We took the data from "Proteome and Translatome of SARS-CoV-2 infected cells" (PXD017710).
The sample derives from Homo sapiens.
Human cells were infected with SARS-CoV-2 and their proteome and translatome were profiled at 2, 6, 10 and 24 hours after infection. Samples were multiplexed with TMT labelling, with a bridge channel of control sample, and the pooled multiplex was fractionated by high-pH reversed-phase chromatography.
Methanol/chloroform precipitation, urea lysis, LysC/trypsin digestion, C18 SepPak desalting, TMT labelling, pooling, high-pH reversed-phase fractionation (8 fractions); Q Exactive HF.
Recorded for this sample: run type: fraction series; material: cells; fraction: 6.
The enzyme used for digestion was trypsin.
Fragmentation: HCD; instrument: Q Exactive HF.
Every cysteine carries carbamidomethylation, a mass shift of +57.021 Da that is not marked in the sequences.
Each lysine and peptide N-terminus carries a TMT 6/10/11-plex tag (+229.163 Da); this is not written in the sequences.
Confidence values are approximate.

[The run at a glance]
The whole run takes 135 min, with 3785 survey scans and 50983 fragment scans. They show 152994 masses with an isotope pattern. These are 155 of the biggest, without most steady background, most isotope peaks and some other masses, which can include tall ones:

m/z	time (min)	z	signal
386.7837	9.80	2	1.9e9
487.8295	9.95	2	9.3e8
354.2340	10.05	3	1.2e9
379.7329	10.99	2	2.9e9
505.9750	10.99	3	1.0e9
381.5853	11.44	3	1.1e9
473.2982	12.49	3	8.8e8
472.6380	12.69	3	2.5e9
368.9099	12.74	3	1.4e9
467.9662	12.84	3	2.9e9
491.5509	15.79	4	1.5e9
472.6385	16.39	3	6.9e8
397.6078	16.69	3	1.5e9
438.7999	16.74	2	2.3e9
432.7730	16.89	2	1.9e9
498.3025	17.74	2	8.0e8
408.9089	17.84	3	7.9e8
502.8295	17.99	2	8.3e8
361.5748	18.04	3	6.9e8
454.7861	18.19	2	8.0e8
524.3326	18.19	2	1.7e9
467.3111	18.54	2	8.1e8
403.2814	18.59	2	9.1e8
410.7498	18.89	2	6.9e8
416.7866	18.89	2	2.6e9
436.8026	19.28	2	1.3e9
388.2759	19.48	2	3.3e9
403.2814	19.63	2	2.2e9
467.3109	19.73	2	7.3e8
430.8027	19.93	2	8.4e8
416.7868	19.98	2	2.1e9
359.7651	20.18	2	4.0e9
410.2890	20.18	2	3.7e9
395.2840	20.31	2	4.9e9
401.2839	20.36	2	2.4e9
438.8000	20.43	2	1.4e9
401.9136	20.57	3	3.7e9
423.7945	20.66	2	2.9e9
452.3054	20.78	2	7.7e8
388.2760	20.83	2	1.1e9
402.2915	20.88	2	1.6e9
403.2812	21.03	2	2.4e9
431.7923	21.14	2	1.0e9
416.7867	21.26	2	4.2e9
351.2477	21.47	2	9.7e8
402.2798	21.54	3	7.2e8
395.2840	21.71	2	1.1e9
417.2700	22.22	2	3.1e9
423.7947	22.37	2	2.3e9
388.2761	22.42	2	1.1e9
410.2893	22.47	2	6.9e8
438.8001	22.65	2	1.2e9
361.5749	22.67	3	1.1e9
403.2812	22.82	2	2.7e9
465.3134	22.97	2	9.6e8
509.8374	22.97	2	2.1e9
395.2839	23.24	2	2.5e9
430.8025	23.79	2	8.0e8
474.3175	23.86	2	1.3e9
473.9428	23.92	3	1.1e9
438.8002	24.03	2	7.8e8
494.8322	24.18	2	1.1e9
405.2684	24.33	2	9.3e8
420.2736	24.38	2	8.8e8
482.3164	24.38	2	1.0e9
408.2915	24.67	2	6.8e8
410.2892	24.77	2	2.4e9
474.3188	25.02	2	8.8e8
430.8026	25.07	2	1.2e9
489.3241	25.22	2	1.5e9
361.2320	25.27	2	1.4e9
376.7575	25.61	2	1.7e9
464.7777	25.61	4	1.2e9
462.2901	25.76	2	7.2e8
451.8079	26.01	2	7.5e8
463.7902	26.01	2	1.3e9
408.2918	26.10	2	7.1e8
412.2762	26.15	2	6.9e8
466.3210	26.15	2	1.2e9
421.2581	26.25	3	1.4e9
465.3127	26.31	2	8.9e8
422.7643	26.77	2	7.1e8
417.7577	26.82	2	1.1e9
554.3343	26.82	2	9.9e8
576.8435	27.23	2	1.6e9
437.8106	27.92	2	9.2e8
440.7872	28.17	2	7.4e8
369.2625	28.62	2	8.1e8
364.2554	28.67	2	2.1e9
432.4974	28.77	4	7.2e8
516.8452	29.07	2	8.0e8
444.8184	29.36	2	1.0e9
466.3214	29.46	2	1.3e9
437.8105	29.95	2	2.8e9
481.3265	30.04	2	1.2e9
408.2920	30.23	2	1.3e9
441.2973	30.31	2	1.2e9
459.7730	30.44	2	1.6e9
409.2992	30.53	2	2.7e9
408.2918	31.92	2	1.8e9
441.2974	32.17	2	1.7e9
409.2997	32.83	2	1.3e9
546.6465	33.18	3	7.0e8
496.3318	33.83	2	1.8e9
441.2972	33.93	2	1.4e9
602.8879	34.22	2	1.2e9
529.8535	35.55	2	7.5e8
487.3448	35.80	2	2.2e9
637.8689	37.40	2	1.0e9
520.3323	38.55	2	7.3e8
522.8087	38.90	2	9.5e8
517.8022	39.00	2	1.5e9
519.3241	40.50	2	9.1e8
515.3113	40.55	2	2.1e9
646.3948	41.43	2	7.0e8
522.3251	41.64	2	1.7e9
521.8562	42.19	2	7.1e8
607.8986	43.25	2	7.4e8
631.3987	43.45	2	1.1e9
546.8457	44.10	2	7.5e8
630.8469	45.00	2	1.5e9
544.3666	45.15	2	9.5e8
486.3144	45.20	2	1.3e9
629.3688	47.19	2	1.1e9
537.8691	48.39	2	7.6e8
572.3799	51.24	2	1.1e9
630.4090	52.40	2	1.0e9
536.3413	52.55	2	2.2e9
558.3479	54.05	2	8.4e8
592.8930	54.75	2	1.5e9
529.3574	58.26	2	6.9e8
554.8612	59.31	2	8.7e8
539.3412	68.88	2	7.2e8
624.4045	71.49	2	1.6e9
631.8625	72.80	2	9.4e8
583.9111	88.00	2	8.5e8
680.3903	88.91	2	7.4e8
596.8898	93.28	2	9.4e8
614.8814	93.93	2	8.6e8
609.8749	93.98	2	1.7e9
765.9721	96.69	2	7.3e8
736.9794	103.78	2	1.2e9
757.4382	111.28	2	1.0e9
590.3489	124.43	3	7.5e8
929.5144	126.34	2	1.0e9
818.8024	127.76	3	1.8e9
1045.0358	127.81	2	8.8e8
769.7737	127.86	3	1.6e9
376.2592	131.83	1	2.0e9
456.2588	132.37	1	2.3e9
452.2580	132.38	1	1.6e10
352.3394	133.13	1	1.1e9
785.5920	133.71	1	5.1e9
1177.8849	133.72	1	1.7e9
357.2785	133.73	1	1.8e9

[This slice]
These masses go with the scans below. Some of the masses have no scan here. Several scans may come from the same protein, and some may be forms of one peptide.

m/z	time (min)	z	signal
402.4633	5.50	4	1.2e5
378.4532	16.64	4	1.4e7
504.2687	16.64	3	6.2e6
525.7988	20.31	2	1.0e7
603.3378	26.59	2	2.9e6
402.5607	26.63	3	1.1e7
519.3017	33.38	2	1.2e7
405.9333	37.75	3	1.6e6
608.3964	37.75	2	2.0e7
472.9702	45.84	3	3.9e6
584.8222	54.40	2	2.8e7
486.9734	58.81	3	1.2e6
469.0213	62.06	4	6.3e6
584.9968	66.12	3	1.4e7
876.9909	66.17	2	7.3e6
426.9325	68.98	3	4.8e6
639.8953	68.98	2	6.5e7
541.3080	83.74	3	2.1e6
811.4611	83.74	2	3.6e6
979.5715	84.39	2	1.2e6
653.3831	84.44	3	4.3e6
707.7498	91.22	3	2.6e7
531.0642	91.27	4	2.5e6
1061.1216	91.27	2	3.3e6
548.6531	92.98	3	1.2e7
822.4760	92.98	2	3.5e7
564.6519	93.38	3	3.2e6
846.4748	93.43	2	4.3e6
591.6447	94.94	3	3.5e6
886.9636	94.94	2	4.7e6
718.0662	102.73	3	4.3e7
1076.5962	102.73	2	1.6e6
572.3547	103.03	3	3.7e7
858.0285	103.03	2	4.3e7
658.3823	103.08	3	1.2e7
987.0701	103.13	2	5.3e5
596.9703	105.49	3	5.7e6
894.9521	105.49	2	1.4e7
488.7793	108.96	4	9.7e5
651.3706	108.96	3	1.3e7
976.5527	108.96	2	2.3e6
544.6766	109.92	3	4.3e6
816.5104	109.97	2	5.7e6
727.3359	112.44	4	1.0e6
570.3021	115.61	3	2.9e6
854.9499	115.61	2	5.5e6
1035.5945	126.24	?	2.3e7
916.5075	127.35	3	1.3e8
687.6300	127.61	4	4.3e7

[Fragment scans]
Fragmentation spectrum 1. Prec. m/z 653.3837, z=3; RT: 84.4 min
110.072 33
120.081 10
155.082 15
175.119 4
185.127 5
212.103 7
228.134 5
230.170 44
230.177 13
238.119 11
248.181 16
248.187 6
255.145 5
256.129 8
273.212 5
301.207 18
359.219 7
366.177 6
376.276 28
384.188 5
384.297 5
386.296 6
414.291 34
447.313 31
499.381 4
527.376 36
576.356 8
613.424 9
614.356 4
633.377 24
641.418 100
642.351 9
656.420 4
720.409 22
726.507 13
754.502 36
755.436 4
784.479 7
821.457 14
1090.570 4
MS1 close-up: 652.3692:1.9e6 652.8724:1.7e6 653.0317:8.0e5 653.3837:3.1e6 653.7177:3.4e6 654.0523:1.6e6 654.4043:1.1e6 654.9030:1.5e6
Peak identities:
376.276	y1
447.313	y2
576.356	y3
633.377	y4
720.409	y5
821.457	y6
301.207	b1
414.291	b2
527.376	b3
641.418	b4
754.502	b5
273.212	a1
386.296	a2
499.381	a3
613.424	a4
726.507	a5
155.082	internal PG
228.134	internal LN
238.119	internal PGT-H2O
256.129	internal PGT
384.188	internal PGTQ
230.170	whole tag
Ranking:
#1 ALLNLPGTQTSGEAK 99%
From: Target of EGR1 protein 1 (TOE1, Q96GM8)

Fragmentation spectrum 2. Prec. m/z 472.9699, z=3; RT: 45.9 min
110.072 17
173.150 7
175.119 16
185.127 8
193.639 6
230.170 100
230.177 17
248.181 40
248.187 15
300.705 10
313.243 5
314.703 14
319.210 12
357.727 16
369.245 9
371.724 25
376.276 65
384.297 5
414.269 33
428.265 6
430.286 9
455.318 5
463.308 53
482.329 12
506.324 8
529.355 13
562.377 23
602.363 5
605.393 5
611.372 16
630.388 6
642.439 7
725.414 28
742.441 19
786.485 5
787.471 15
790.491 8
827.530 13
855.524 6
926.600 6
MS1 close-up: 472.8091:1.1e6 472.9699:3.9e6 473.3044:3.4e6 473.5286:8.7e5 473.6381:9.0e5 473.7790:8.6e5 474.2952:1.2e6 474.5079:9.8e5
Peak identities:
376.276	y1
463.308	y2
562.377	y3
193.639	b1 2+
314.703	b3 2+
742.441	b4
371.724	b4 2+
855.524	b5
428.265	b5 2+
482.329	b2-NH3
611.372	b3-NH3
725.414	b4-NH3
827.530	a5
230.170	whole tag
Ranking:
#1 RLENIVSK 99%
From: Nostrin (NOSTRIN, Q8IVI9)

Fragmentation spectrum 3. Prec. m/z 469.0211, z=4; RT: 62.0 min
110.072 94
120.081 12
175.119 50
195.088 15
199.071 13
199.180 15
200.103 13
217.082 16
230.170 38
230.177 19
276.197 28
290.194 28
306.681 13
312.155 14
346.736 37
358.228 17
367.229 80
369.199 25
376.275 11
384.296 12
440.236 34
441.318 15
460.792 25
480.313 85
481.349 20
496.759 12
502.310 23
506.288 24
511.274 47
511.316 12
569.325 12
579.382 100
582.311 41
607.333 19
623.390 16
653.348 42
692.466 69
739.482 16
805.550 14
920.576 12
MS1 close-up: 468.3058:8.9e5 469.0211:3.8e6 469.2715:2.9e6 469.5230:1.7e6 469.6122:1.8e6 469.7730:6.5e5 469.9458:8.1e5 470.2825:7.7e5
Peak identities:
175.119	y1
369.199	y3
440.236	y4
511.274	y5
582.311	y6
653.348	y7
367.229	b1
480.313	b2
579.382	b3
290.194	b3 2+
692.466	b4
346.736	b4 2+
805.550	b5
920.576	b6
460.792	b6 2+
511.316	b7 2+
502.310	b7-H2O 2+
195.088	internal GH
199.071	internal DT-H2O
200.103	internal AQ
217.082	internal DT
110.072	immonium H
230.170	whole tag
Ranking:
#1 HLVLLDTAQAAAAGHR 99%
From: Lysosomal alpha-mannosidase (MAN2B1, O00754)

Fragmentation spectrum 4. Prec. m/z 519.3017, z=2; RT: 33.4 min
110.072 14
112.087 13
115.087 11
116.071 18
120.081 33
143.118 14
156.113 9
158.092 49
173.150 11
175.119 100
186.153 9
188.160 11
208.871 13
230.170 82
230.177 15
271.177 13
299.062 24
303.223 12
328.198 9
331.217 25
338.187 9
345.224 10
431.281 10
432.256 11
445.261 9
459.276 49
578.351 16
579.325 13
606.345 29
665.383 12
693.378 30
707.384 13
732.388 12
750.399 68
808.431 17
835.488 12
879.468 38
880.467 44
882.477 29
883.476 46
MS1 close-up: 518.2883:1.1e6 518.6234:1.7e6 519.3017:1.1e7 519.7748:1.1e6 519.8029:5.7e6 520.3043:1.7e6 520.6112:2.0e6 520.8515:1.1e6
Peak identities:
175.119	y1
345.224	y3
432.256	y4
579.325	y5
707.384	y6
331.217	b1
459.276	b2
606.345	b3
693.378	b4
750.399	b5
158.092	y1-NH3
271.177	y2-NH3
328.198	y3-NH3
732.388	b5-H2O
303.223	a1
431.281	a2
578.351	a3
665.383	a4
112.087	immonium R-NH3
120.081	immonium F
230.170	whole tag
Ranking:
#1 TQFSGLR 99%
From: Lysosomal alpha-mannosidase (MAN2B1, O00754)

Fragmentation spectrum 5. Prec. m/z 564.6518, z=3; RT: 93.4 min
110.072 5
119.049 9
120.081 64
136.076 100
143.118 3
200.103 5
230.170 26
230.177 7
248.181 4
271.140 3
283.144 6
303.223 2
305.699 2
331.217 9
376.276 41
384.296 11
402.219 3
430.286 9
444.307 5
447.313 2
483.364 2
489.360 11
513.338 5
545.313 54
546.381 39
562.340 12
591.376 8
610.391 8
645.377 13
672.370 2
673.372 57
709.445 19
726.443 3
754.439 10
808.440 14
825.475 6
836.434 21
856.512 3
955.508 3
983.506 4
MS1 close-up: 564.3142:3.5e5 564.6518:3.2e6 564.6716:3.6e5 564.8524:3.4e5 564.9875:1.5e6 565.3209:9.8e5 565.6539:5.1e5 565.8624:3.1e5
Peak identities:
376.276	y1
489.360	y2
546.381	y3
709.445	y4
856.512	y5
331.217	b1
430.286	b2
545.313	b3
673.372	b4
836.434	b5
983.506	b6
672.370	y9-H2O 2+
303.223	a1
645.377	a4
808.440	a5
955.508	a6
120.081	immonium F
136.076	immonium Y
230.170	whole tag
Ranking:
#1 TVDQYFYGIK 99%
From: Lysosomal alpha-mannosidase (MAN2B1, O00754)

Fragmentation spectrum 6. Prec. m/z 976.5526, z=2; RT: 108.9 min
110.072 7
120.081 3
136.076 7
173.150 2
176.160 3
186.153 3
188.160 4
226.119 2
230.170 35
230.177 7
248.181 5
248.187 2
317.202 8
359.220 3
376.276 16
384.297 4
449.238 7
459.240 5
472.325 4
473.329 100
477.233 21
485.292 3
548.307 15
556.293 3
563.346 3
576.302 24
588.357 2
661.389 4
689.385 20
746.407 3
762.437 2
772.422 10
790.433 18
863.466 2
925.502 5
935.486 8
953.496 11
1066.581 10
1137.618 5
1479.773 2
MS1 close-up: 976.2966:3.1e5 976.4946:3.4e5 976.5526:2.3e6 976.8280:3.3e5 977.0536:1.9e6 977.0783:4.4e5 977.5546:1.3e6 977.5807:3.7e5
Peak identities:
376.276	y1
473.329	y2
588.357	y3
317.202	b1
477.233	b2
576.302	b3
689.385	b4
790.433	b5
953.496	b6
1066.581	b7
1137.618	b8
1479.773	b11
772.422	b5-H2O
935.486	b6-H2O
449.238	a2
548.307	a3
661.389	a4
762.437	a5
925.502	a6
136.076	immonium Y
230.170	whole tag
Ranking:
#1 SCVITYLAQVDPK 99%
From: START domain-containing protein 10 (STARD10, Q9Y365)

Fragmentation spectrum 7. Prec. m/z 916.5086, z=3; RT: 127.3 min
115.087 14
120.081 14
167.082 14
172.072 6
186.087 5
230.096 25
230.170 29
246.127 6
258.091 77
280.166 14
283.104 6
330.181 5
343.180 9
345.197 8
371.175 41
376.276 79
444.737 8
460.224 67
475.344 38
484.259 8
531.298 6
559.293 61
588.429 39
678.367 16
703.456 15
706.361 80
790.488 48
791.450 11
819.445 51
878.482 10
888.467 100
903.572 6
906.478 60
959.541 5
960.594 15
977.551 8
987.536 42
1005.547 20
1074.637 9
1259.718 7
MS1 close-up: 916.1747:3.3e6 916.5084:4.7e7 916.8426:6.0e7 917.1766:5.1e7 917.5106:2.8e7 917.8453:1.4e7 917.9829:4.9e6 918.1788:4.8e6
Peak identities:
376.276	y1
475.344	y2
588.429	y3
703.456	y4
790.488	y5
903.572	y6
960.594	y7
1074.637	y8
1259.718	y10
345.197	b1
460.224	b2
559.293	b3
706.361	b4
819.445	b5
906.478	b6
1005.547	b7
888.467	b6-H2O
987.536	b7-H2O
531.298	a3
678.367	a4
791.450	a5
878.482	a6
977.551	a7
172.072	internal NG
186.087	internal GQ
230.096	internal PC-CO
258.091	internal PC
371.175	internal PCI
484.259	internal PCIL
120.081	immonium F
230.170	whole tag
Ranking:
#1 DDVFLSVPCILGQNGISDLVK 99%
From: L-lactate dehydrogenase A chain (LDHA, P00338)

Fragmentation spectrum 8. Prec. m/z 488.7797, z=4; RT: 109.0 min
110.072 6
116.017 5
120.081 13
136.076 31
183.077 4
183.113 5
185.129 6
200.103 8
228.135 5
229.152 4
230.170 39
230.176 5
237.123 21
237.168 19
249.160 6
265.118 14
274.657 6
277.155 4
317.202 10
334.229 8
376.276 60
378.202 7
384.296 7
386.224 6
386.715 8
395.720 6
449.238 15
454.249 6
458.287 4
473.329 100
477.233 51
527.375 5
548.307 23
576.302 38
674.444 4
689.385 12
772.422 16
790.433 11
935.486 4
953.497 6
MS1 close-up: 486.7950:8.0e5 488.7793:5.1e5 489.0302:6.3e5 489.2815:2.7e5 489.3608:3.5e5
Same neutral mass as scan 6, at another charge and at about the same time. Shared peaks include that scan's b1, b2, b3, b4, b5, b6, y1 and y2.
Peak identities:
376.276	y1
473.329	y2
237.168	y2 2+
317.202	b1
477.233	b2
576.302	b3
689.385	b4
790.433	b5
953.497	b6
772.422	b5-H2O
935.486	b6-H2O
449.238	a2
548.307	a3
185.129	internal LA
200.103	internal AQ
228.135	internal QV
237.123	internal TY-CO
249.160	internal YL-CO
265.118	internal TY
277.155	internal YL
378.202	internal ITY
136.076	immonium Y
230.170	whole tag
Ranking:
#1 SCVITYLAQVDPK 99%
From: START domain-containing protein 10 (STARD10, Q9Y365)

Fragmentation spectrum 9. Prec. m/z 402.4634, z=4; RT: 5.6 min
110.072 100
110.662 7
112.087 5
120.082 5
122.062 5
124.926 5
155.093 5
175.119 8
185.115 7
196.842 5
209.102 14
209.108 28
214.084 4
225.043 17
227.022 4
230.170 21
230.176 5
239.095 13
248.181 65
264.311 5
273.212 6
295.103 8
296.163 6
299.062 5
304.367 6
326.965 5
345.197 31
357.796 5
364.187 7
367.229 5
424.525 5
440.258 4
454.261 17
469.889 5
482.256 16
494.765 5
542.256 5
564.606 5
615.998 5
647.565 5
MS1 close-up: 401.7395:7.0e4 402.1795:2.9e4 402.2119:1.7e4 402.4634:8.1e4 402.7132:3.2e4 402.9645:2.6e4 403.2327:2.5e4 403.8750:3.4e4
Peak identities: none made
Ranking: not identified

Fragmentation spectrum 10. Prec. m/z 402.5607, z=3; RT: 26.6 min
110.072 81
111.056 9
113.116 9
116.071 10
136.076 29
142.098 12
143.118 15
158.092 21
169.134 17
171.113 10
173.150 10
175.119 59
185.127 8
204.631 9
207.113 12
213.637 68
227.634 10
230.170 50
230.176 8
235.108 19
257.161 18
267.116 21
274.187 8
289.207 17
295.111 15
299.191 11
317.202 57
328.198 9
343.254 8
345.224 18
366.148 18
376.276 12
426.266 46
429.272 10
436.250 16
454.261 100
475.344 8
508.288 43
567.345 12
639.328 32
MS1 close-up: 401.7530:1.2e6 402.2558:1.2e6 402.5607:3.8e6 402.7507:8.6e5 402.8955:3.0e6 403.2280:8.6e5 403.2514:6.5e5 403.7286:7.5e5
Peak identities:
175.119	y1
274.187	y2
345.224	y3
508.288	y4
639.328	y5
317.202	b1
454.261	b2
227.634	b2 2+
567.345	b3
158.092	y1-NH3
257.161	y2-NH3
328.198	y3-NH3
436.250	b2-H2O
289.207	a1
426.266	a2
143.118	internal AV-CO
171.113	internal AV
207.113	internal YA-CO
235.108	internal YA
267.116	internal MY-CO
295.111	internal MY
366.148	internal MYA
110.072	immonium H
136.076	immonium Y
230.170	whole tag
Ranking:
#1 SHLMYAVR 98%
From: TSC22 domain family protein 1 (TSC22D1, Q15714) (or a close relative)

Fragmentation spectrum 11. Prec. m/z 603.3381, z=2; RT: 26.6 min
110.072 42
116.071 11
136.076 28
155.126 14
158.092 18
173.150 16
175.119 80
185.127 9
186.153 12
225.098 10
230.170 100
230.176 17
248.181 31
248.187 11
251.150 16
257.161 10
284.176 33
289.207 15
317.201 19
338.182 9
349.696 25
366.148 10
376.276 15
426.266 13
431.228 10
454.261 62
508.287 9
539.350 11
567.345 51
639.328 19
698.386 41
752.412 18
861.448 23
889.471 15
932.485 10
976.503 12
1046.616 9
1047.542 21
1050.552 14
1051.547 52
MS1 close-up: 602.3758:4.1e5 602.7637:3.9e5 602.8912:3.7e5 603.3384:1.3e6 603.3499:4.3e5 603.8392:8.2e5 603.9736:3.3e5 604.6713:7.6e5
The same neutral mass as scan 10, at another charge and at about the same time. Recurring here: scan 10's b1, b2, b3, y1, y4 and y5.
Peak identities:
175.119	y1
508.287	y4
639.328	y5
752.412	y6
889.471	y7
317.201	b1
454.261	b2
567.345	b3
698.386	b4
349.696	b4 2+
861.448	b5
431.228	b5 2+
932.485	b6
158.092	y1-NH3
257.161	y2-NH3
289.207	a1
426.266	a2
539.350	a3
251.150	internal HL
366.148	internal MYA
110.072	immonium H
136.076	immonium Y
230.170	whole tag
Ranking:
#1 SHLMYAVR 99%
From: TSC22 domain family protein 1 (TSC22D1, Q15714) (or a close relative)

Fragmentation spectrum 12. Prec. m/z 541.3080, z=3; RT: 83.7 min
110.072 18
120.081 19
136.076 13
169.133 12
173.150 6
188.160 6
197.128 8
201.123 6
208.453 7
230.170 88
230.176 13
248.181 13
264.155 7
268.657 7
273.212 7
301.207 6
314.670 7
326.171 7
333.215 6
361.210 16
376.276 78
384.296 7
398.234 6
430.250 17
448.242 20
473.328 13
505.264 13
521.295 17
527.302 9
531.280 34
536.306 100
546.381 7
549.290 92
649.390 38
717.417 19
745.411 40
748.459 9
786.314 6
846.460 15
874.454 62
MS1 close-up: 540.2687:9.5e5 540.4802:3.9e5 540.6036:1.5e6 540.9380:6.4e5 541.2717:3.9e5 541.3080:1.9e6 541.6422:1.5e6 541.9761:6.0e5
Peak identities:
376.276	y1
536.306	y2
268.657	y2 2+
649.390	y3
748.459	y4
361.210	b1
448.242	b2
549.290	b3
745.411	b5
874.454	b6
430.250	y5-H2O 2+
531.280	b3-H2O
333.215	a1
521.295	a3
717.417	a5
846.460	a6
169.133	internal PV-CO
197.128	internal PV
326.171	internal PVE
230.170	whole tag
Ranking:
#1 MSTPVEVLCK 99%
From: Casein kinase I isoform alpha (CSNK1A1, P48729) (or a close relative)

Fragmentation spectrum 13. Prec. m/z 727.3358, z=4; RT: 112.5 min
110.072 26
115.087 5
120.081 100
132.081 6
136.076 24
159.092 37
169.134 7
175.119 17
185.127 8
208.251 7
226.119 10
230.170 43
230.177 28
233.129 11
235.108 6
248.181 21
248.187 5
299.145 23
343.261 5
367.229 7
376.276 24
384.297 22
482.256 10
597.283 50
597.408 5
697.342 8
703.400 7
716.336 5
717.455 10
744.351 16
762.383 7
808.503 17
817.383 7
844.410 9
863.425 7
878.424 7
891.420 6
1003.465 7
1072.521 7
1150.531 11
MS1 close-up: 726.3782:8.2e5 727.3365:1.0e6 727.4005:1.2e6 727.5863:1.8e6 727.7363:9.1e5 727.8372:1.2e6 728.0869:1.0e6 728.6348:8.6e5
Peak identities:
175.119	y1
716.336	y6
817.383	y7
1003.465	y8
1150.531	y9
367.229	b1
482.256	b2
597.283	b3
299.145	b3 2+
744.351	b4
891.420	b5
863.425	a5
235.108	internal YA
110.072	immonium H
120.081	immonium F
136.076	immonium Y
159.092	immonium W
230.170	whole tag
Ranking:
#1 HDDFFPYADGPHQFWTGYFSSR 90%
From: Lysosomal alpha-mannosidase (MAN2B1, O00754)

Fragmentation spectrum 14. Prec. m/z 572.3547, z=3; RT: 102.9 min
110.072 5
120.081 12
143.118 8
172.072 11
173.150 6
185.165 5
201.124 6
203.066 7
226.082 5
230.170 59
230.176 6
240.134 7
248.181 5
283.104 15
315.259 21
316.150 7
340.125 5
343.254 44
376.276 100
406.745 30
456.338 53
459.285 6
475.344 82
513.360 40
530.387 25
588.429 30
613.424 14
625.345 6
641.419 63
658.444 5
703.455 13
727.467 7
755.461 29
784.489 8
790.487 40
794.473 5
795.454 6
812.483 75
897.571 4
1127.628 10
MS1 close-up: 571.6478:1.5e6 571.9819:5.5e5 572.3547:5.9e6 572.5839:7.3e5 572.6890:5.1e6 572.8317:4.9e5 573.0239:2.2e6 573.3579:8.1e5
Against scan 7, the neutral mass is about 1032.46 Da lighter. The peaks in common include that scan's y1, y2, y3, y4 and y5.
Peak identities:
376.276	y1
475.344	y2
588.429	y3
703.455	y4
790.487	y5
343.254	b1
456.338	b2
513.360	b3
641.419	b4
755.461	b5
812.483	b6
1127.628	b9
794.473	b6-H2O
795.454	b6-NH3
315.259	a1
613.424	a4
727.467	a5
784.489	a6
172.072	internal NG
201.124	internal IS
203.066	internal SD
316.150	internal ISD
230.170	whole tag
Ranking:
#1 ILGQNGISDLVK 99%
From: L-lactate dehydrogenase A chain (LDHA, P00338)

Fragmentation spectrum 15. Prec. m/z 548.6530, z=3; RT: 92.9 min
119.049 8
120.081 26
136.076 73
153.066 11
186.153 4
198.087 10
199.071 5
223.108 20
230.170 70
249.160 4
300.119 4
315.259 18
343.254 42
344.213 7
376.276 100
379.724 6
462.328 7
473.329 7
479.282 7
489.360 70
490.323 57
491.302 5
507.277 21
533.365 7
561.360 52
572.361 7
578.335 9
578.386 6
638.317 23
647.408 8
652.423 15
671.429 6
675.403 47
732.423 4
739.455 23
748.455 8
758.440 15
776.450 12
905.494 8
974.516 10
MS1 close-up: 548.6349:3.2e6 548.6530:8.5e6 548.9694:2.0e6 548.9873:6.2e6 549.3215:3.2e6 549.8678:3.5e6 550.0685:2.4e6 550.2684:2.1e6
Peak identities:
376.276	y1
489.360	y2
652.423	y3
739.455	y4
343.254	b1
490.323	b2
561.360	b3
675.403	b4
776.450	b5
905.494	b6
758.440	b5-H2O
974.516	b7-H2O
315.259	a1
462.328	a2
533.365	a3
647.408	a4
748.455	a5
120.081	immonium F
136.076	immonium Y
230.170	whole tag
Ranking:
#1 IFANTESYLK 99%
From: Nuclear cap-binding protein subunit 1 (NCBP1, Q09161)

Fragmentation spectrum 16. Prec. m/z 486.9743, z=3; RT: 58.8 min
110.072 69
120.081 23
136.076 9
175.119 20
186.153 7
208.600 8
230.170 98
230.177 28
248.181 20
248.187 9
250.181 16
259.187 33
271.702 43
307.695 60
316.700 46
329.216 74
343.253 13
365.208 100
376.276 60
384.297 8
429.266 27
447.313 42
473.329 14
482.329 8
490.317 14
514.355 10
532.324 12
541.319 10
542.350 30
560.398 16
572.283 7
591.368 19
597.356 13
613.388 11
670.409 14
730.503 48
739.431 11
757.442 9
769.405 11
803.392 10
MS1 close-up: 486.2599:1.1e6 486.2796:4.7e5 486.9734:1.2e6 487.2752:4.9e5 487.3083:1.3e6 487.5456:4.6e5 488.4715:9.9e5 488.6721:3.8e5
Peak identities: none made
Ranking: unknown

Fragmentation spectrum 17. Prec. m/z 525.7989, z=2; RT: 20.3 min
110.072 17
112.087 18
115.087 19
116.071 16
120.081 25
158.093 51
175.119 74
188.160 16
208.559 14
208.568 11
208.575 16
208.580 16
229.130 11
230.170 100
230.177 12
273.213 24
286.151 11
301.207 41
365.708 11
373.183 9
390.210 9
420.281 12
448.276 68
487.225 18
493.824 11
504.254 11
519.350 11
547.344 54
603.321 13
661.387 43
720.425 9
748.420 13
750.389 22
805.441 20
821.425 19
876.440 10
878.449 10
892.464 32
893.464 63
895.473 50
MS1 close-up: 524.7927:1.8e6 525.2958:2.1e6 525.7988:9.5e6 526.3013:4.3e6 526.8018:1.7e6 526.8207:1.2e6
Peak identities:
175.119	y1
390.210	y4
504.254	y5
603.321	y6
750.389	y7
301.207	b1
448.276	b2
547.344	b3
661.387	b4
748.420	b5
805.441	b6
158.093	y1-NH3
229.130	y2-NH3
286.151	y3-NH3
373.183	y4-NH3
487.225	y5-NH3
273.213	a1
420.281	a2
519.350	a3
720.425	a5
112.087	immonium R-NH3
120.081	immonium F
230.170	whole tag
Ranking:
#1 AFVNSGAR 99%
From: L-fucose dehydrogenase (HSD17B14, Q9BPX1)

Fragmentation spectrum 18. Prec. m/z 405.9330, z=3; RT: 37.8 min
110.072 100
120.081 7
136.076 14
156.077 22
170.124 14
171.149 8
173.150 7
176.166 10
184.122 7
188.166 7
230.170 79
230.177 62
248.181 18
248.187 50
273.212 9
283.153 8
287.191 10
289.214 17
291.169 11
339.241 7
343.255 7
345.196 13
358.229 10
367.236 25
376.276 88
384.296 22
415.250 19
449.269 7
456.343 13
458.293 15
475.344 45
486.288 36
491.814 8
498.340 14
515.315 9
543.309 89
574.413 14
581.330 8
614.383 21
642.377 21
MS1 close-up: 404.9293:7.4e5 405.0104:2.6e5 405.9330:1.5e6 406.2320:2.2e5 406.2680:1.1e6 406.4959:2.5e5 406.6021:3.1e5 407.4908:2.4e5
Peak identities:
376.276	y1
475.344	y2
574.413	y3
287.191	b1
358.229	b2
415.250	b3
486.288	b4
543.309	b5
642.377	b6
458.293	a4
515.315	a5
614.383	a6
230.170	whole tag
Ranking:
#1 GAGAGVVVK 99%
From: Cadherin-related family member 5 (CDHR5, Q9HBB8)

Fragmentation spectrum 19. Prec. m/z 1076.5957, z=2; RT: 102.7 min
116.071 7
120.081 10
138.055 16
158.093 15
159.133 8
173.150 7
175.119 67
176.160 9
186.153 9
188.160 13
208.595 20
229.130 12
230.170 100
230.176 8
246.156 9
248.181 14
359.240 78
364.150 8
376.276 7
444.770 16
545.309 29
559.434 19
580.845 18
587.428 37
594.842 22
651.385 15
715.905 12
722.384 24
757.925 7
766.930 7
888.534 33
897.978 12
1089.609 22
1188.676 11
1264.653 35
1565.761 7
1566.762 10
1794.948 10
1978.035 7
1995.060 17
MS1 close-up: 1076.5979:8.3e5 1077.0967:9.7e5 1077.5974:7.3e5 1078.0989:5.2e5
Peak identities:
175.119	y1
246.156	y2
359.240	y3
722.384	y6
1264.653	y11
1565.761	y13
587.428	b1
888.534	b3
1089.609	b5
1188.676	b6
651.385	b7 2+
715.905	b8 2+
158.093	y1-NH3
229.130	y2-NH3
559.434	a1
364.150	internal TFD
120.081	immonium F
230.170	whole tag
1566.762	y13 isotope
Ranking:
#1 KWDSNVIETFDIAR 99%
From: START domain-containing protein 10 (STARD10, Q9Y365)

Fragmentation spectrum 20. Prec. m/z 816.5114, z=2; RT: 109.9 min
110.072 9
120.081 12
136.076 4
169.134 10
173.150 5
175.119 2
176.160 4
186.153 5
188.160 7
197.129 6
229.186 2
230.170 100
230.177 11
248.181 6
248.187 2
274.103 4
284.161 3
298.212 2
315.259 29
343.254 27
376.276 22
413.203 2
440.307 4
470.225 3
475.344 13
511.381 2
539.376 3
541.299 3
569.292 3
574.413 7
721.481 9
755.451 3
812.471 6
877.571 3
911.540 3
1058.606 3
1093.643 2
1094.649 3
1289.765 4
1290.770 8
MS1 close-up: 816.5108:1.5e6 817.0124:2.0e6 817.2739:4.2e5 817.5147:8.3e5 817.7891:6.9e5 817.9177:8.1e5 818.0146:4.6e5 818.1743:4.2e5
Peak identities:
376.276	y1
475.344	y2
574.413	y3
721.481	y4
877.571	y6
1093.643	y8
1289.765	y10
343.254	b1
440.307	b2
539.376	b3
755.451	b5
812.471	b6
911.540	b7
1058.606	b8
315.259	a1
511.381	a3
169.134	internal PV-CO
197.129	internal PV
274.103	internal SEG
284.161	internal PVS
413.203	internal PVSE
470.225	internal PVSEG
569.292	internal PVSEGV
120.081	immonium F
230.170	whole tag
1094.649	y8 isotope
Ranking:
#1 LPVSEGVFVVK 99%
From: Lysosomal alpha-mannosidase (MAN2B1, O00754)

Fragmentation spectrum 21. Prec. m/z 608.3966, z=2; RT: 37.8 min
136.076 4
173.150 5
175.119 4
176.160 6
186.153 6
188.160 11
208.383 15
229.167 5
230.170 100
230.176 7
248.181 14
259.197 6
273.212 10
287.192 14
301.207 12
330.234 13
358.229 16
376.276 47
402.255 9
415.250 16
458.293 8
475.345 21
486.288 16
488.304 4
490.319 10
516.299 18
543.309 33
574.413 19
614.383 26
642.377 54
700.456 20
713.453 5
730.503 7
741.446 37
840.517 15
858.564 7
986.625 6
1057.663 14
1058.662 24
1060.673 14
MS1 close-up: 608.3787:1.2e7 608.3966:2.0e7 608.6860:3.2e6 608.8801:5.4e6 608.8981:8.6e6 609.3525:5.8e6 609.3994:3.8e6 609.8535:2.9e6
The same neutral mass as scan 18, in a different charge state and at about the same time. The peaks in common include scan 18's b2, b3, b4, b5, b6, y1, y2 and y3.
Peak identities:
376.276	y1
475.345	y2
574.413	y3
730.503	y5
858.564	y7
287.192	b1
358.229	b2
415.250	b3
486.288	b4
543.309	b5
642.377	b6
741.446	b7
840.517	b8
259.197	a1
330.234	a2
458.293	a4
614.383	a6
713.453	a7
230.170	whole tag
Ranking:
#1 GAGAGVVVK 99%
From: Cadherin-related family member 5 (CDHR5, Q9HBB8)

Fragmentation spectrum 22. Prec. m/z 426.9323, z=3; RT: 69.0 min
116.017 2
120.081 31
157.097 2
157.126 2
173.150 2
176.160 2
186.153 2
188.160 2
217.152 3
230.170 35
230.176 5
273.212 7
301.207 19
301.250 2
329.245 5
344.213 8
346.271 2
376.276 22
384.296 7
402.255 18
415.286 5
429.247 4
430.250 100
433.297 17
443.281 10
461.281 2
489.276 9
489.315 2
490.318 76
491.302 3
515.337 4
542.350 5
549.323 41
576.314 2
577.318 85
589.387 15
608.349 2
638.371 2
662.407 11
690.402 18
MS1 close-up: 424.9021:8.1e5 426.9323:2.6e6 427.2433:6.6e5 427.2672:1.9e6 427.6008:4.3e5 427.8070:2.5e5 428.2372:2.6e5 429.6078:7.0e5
Peak identities:
376.276	y1
433.297	y2
217.152	y2 2+
490.318	y3
589.387	y4
301.207	b1
430.250	b2
577.318	b3
690.402	b4
415.286	y2-H2O
273.212	a1
402.255	a2
549.323	a3
662.407	a4
157.097	internal VG
120.081	immonium F
230.170	whole tag
Ranking:
#1 AEFIVGGK 99%
From: Casein kinase I isoform alpha (CSNK1A1, P48729)

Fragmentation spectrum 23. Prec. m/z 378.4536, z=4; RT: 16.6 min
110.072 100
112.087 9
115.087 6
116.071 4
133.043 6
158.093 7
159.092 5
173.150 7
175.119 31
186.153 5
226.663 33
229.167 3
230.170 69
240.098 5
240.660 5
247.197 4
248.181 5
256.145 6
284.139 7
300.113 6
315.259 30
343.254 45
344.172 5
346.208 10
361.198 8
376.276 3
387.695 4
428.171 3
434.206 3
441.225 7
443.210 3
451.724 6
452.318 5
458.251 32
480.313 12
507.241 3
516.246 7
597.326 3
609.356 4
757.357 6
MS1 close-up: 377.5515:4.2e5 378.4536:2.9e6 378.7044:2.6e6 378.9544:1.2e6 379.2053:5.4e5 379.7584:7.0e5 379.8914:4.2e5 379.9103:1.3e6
Peak identities:
175.119	y1
361.198	y2
458.251	y3
387.695	y5 2+
451.724	y6 2+
516.246	y7 2+
343.254	b1
480.313	b2
240.660	b2 2+
609.356	b3
158.093	y1-NH3
344.172	y2-NH3
441.225	y3-NH3
597.326	y4-NH3
757.357	y5-NH3
443.210	y6-NH3 2+
507.241	y7-H2O 2+
315.259	a1
452.318	a2
256.145	internal PW-CO
284.139	internal PW
110.072	immonium H
112.087	immonium R-NH3
133.043	immonium C(cam)
159.092	immonium W
230.170	whole tag
Ranking:
#1 LHEQCRPWR 99%
From: Folate receptor alpha (FOLR1, P15328)

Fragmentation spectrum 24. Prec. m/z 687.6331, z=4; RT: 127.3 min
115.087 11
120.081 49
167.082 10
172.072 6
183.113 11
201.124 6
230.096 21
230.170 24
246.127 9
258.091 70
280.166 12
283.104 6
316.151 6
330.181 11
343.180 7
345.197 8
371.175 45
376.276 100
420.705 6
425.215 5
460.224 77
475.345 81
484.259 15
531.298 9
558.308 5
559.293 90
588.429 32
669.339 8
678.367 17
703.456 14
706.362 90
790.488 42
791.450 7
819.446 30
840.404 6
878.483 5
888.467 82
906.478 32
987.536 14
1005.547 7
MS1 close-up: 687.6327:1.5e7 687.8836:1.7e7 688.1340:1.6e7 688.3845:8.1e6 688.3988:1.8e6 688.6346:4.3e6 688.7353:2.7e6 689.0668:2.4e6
The same neutral mass as scan 7, in a different charge state and at about the same time. Recurring here: scan 7's b5, b6, b7, y1, y2, y3, y4 and y5.
Peak identities:
376.276	y1
475.345	y2
588.429	y3
703.456	y4
790.488	y5
345.197	b1
460.224	b2
559.293	b3
706.362	b4
819.446	b5
906.478	b6
1005.547	b7
888.467	b6-H2O
987.536	b7-H2O
531.298	a3
678.367	a4
791.450	a5
878.483	a6
172.072	internal NG
183.113	internal LS-H2O
201.124	internal LS
230.096	internal PC-CO
258.091	internal PC
316.151	internal ISD
371.175	internal PCI
484.259	internal PCIL
669.339	internal PCILGQ
120.081	immonium F
230.170	whole tag
Ranking:
#1 DDVFLSVPCILGQNGISDLVK 99%
From: L-lactate dehydrogenase A chain (LDHA, P00338)

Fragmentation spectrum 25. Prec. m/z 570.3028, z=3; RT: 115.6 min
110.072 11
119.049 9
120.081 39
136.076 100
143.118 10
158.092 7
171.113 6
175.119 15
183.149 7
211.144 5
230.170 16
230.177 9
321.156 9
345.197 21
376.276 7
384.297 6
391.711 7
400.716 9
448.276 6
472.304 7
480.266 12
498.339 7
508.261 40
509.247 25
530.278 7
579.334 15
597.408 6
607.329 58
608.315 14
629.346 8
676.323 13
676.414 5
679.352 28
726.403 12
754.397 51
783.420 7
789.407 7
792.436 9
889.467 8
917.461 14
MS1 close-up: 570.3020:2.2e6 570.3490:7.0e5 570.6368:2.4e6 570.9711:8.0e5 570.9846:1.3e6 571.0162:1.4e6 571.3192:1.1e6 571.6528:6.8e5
Peak identities:
175.119	y1
509.247	y4
608.315	y5
679.352	y6
792.436	y7
345.197	b1
508.261	b2
607.329	b3
754.397	b4
917.461	b5
158.092	y1-NH3
321.156	y2-NH3
480.266	a2
579.334	a3
726.403	a4
889.467	a5
143.118	internal AV-CO
171.113	internal AV
120.081	immonium F
136.076	immonium Y
230.170	whole tag
Ranking:
#1 DYVFYLAVGNYR 99%
From: Mitochondrial fission 1 protein (FIS1, Q9Y3D6)

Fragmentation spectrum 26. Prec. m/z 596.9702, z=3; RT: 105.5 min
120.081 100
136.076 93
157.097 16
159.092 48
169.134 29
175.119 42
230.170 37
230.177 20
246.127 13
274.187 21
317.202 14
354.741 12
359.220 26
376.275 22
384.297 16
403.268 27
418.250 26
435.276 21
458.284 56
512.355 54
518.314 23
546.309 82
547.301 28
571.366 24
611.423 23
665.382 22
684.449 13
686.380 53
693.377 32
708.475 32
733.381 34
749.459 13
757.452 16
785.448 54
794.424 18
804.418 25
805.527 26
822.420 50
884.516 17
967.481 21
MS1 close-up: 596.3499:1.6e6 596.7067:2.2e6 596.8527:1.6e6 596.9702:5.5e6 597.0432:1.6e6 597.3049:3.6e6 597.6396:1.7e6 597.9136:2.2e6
Peak identities:
175.119	y1
274.187	y2
547.301	y4
733.381	y5
804.418	y6
967.481	y7
317.202	b1
418.250	b2
546.309	b3
693.377	b4
822.420	b5
518.314	a3
665.382	a4
794.424	a5
120.081	immonium F
136.076	immonium Y
159.092	immonium W
230.170	whole tag
Ranking:
#1 STQFEYAWCLVR 99%
From: Mitochondrial fission 1 protein (FIS1, Q9Y3D6)

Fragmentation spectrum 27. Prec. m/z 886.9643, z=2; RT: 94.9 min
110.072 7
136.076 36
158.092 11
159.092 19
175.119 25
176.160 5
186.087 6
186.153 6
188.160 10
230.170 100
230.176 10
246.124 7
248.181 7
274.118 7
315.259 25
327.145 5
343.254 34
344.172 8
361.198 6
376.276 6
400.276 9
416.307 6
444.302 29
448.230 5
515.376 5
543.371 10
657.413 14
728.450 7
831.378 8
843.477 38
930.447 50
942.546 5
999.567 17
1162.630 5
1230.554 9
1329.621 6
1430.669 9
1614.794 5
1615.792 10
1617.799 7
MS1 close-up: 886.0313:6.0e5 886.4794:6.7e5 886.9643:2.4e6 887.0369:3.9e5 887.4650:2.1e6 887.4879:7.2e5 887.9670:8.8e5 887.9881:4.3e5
Peak identities:
175.119	y1
361.198	y2
448.230	y3
831.378	y6
930.447	y7
1230.554	y10
1329.621	y11
1430.669	y12
343.254	b1
444.302	b2
543.371	b3
657.413	b4
728.450	b5
843.477	b6
942.546	b7
999.567	b8
1162.630	b9
158.092	y1-NH3
344.172	y2-NH3
315.259	a1
416.307	a2
515.376	a3
186.087	internal NA
246.124	internal SW-CO
274.118	internal SW
136.076	immonium Y
159.092	immonium W
230.170	whole tag
Ranking:
#1 LTVNADVGYYSWR 99%
From: START domain-containing protein 10 (STARD10, Q9Y365)

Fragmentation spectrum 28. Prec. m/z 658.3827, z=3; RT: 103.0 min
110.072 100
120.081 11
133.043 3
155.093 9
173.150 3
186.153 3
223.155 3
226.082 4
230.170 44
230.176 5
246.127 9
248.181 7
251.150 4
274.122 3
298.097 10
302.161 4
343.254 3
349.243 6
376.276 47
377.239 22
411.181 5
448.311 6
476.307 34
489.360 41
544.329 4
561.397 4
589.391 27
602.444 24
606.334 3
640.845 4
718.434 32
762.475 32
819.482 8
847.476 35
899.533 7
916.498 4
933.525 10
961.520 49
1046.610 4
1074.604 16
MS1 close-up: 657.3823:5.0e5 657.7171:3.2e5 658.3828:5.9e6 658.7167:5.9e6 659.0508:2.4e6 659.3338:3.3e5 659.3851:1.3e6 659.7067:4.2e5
Peak identities:
376.276	y1
489.360	y2
602.444	y3
762.475	y4
899.533	y5
377.239	b1
476.307	b2
589.391	b3
718.434	b4
847.476	b5
961.520	b6
1074.604	b7
606.334	b8 2+
349.243	a1
448.311	a2
561.397	a3
819.482	a5
933.525	a6
1046.610	a7
223.155	internal LH-CO
246.127	internal CI-CO
251.150	internal LH
274.122	internal CI
298.097	internal HC
411.181	internal LHC
110.072	immonium H
120.081	immonium F
133.043	immonium C(cam)
230.170	whole tag
Ranking:
#1 FVIEENLHCIIK 99%
From: Nuclear cap-binding protein subunit 1 (NCBP1, Q09161)

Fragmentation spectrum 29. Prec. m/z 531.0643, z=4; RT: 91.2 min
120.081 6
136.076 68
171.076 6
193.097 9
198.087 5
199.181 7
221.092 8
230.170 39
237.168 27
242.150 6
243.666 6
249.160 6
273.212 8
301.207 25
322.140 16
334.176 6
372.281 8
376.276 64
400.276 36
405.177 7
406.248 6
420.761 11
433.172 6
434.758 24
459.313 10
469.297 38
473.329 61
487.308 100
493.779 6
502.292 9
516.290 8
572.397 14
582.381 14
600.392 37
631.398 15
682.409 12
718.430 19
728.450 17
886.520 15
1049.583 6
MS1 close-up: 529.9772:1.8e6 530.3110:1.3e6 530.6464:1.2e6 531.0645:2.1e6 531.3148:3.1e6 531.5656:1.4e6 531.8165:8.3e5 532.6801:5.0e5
Peak identities:
376.276	y1
473.329	y2
237.168	y2 2+
631.398	y4
718.430	y5
301.207	b1
400.276	b2
487.308	b3
600.392	b4
728.450	b5
886.520	b7
1049.583	b8
469.297	b3-H2O
582.381	b4-H2O
273.212	a1
372.281	a2
459.313	a3
572.397	a4
193.097	internal GY-CO
221.092	internal GY
242.150	internal IQ
322.140	internal TGY
334.176	internal GYL
136.076	immonium Y
230.170	whole tag
Ranking:
#1 AVSIQTGYLIQSTGPK 99%
From: START domain-containing protein 10 (STARD10, Q9Y365)

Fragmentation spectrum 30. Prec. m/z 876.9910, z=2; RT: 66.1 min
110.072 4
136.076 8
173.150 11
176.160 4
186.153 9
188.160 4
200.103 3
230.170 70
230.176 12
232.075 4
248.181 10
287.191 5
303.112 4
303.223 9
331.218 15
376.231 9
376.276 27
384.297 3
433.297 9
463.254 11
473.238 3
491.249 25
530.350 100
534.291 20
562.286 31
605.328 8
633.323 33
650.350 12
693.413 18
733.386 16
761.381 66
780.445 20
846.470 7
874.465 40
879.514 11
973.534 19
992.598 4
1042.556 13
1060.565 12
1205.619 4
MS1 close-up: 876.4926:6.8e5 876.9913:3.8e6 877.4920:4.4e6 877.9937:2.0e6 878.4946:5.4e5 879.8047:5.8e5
Peak identities:
376.276	y1
433.297	y2
530.350	y3
693.413	y4
780.445	y5
879.514	y6
992.598	y7
331.218	b1
491.249	b2
562.286	b3
633.323	b4
761.381	b5
874.465	b6
973.534	b7
1060.565	b8
473.238	b2-H2O
1042.556	b8-H2O
1205.619	b9-H2O
303.223	a1
463.254	a2
534.291	a3
605.328	a4
733.386	a5
846.470	a6
200.103	internal AQ
232.075	internal CA
303.112	internal CAA
136.076	immonium Y
230.170	whole tag
Ranking:
#1 TCAAQLVSYPGK 99%
From: Nuclear cap-binding protein subunit 1 (NCBP1, Q09161)

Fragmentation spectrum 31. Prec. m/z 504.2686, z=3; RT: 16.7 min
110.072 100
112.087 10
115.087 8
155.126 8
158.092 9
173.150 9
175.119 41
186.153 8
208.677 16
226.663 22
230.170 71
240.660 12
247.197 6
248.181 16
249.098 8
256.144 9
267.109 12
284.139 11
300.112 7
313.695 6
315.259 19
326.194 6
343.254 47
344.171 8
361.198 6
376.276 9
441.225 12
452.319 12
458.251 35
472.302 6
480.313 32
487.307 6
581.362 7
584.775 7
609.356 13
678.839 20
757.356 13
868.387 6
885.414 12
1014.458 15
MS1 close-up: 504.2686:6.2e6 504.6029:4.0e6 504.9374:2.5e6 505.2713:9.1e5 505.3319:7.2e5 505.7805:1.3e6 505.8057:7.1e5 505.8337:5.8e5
Same neutral mass as scan 23, at another charge and at about the same time. Shared peaks include that scan's b1, b2, b2 2+, b3, y1, y2 and y3.
Peak identities:
175.119	y1
361.198	y2
458.251	y3
584.775	y8 2+
343.254	b1
480.313	b2
240.660	b2 2+
609.356	b3
158.092	y1-NH3
344.171	y2-NH3
441.225	y3-NH3
757.356	y5-NH3
885.414	y6-NH3
1014.458	y7-NH3
315.259	a1
452.319	a2
581.362	a3
249.098	internal HE-H2O
256.144	internal PW-CO
267.109	internal HE
284.139	internal PW
110.072	immonium H
112.087	immonium R-NH3
230.170	whole tag
Ranking:
#1 LHEQCRPWR 99%
From: Folate receptor alpha (FOLR1, P15328)

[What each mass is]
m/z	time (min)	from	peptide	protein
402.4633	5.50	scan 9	unassigned	-
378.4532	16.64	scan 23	LHEQCRPWR	FOLR1
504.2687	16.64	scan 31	LHEQCRPWR	FOLR1
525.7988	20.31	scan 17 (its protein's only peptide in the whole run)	AFVNSGAR	HSD17B14 (rests on one peptide)
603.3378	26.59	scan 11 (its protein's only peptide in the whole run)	SHLMYAVR	TSC22D1 (or a close relative) (rests on one peptide)
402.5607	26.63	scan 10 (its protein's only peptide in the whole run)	SHLMYAVR	TSC22D1 (or a close relative) (rests on one peptide)
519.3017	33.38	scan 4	TQFSGLR	MAN2B1
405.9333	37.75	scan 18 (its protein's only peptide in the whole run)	GAGAGVVVK	CDHR5 (rests on one peptide)
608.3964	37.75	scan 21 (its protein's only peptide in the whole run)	GAGAGVVVK	CDHR5 (rests on one peptide)
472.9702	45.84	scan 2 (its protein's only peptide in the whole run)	RLENIVSK	NOSTRIN (rests on one peptide)
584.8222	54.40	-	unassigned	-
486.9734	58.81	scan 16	unassigned	-
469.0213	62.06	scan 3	HLVLLDTAQAAAAGHR	MAN2B1
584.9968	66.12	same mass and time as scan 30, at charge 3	TCAAQLVSYPGK	NCBP1
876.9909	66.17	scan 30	TCAAQLVSYPGK	NCBP1
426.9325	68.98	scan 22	AEFIVGGK	CSNK1A1
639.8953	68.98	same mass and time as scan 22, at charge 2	AEFIVGGK	CSNK1A1
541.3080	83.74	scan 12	MSTPVEVLCK	CSNK1A1 (or a close relative)
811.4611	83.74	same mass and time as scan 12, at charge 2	MSTPVEVLCK	CSNK1A1 (or a close relative)
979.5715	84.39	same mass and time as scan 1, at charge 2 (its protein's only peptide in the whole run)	ALLNLPGTQTSGEAK	TOE1 (rests on one peptide)
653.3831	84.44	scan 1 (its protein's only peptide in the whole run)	ALLNLPGTQTSGEAK	TOE1 (rests on one peptide)
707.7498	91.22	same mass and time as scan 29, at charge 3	AVSIQTGYLIQSTGPK	STARD10
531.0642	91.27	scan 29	AVSIQTGYLIQSTGPK	STARD10
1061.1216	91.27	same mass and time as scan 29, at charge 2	AVSIQTGYLIQSTGPK	STARD10
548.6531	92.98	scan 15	IFANTESYLK	NCBP1
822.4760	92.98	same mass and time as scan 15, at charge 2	IFANTESYLK	NCBP1
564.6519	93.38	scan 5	TVDQYFYGIK	MAN2B1
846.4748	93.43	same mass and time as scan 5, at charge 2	TVDQYFYGIK	MAN2B1
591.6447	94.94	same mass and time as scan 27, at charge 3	LTVNADVGYYSWR	STARD10
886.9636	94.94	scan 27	LTVNADVGYYSWR	STARD10
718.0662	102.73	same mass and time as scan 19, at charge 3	KWDSNVIETFDIAR	STARD10
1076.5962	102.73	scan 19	KWDSNVIETFDIAR	STARD10
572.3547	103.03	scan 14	ILGQNGISDLVK	LDHA
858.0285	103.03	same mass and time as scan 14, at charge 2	ILGQNGISDLVK	LDHA
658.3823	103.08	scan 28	FVIEENLHCIIK	NCBP1
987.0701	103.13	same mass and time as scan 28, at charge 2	FVIEENLHCIIK	NCBP1
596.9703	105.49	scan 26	STQFEYAWCLVR	FIS1
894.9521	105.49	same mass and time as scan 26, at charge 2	STQFEYAWCLVR	FIS1
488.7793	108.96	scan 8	SCVITYLAQVDPK	STARD10
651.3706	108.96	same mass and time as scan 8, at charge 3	SCVITYLAQVDPK	STARD10
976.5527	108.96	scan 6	SCVITYLAQVDPK	STARD10
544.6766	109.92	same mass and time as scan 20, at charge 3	LPVSEGVFVVK	MAN2B1
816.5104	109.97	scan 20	LPVSEGVFVVK	MAN2B1
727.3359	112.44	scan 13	HDDFFPYADGPHQFWTGYFSSR	MAN2B1
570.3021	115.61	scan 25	DYVFYLAVGNYR	FIS1
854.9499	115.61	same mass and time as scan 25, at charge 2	DYVFYLAVGNYR	FIS1
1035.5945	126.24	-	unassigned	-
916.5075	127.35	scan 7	DDVFLSVPCILGQNGISDLVK	LDHA
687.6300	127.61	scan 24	DDVFLSVPCILGQNGISDLVK	LDHA

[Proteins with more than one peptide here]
- Scans 3, 4, 5, 13 and 20: 5 peptides of Lysosomal alpha-mannosidase (MAN2B1, O00754). These scans cover residues 80-89, 374-395, 528-538, 842-857 and 887-893 of its 1011 residues.
- Scans 6, 8, 19, 27 and 29: 4 peptides of START domain-containing protein 10 (STARD10, Q9Y365). These scans cover residues 94-120 and 164-192 of its 291 residues.
- Scans 7, 14 and 24: 2 peptides of L-lactate dehydrogenase A chain (LDHA, P00338). These scans cover residues 285-305 of its 332 residues.
- Scans 12 and 22: 2 peptides of Casein kinase I isoform alpha (CSNK1A1, P48729). These scans cover residues 9-16 and 241-250 of its 337 residues. 1 of the peptides could also come from a close relative.
- Scans 15, 28 and 30: 3 peptides of Nuclear cap-binding protein subunit 1 (NCBP1, Q09161). These scans cover residues 195-204, 312-323 and 331-342 of its 790 residues.
- Scans 25 and 26: 2 peptides of Mitochondrial fission 1 protein (FIS1, Q9Y3D6). These scans cover residues 33-44 and 72-83 of its 152 residues.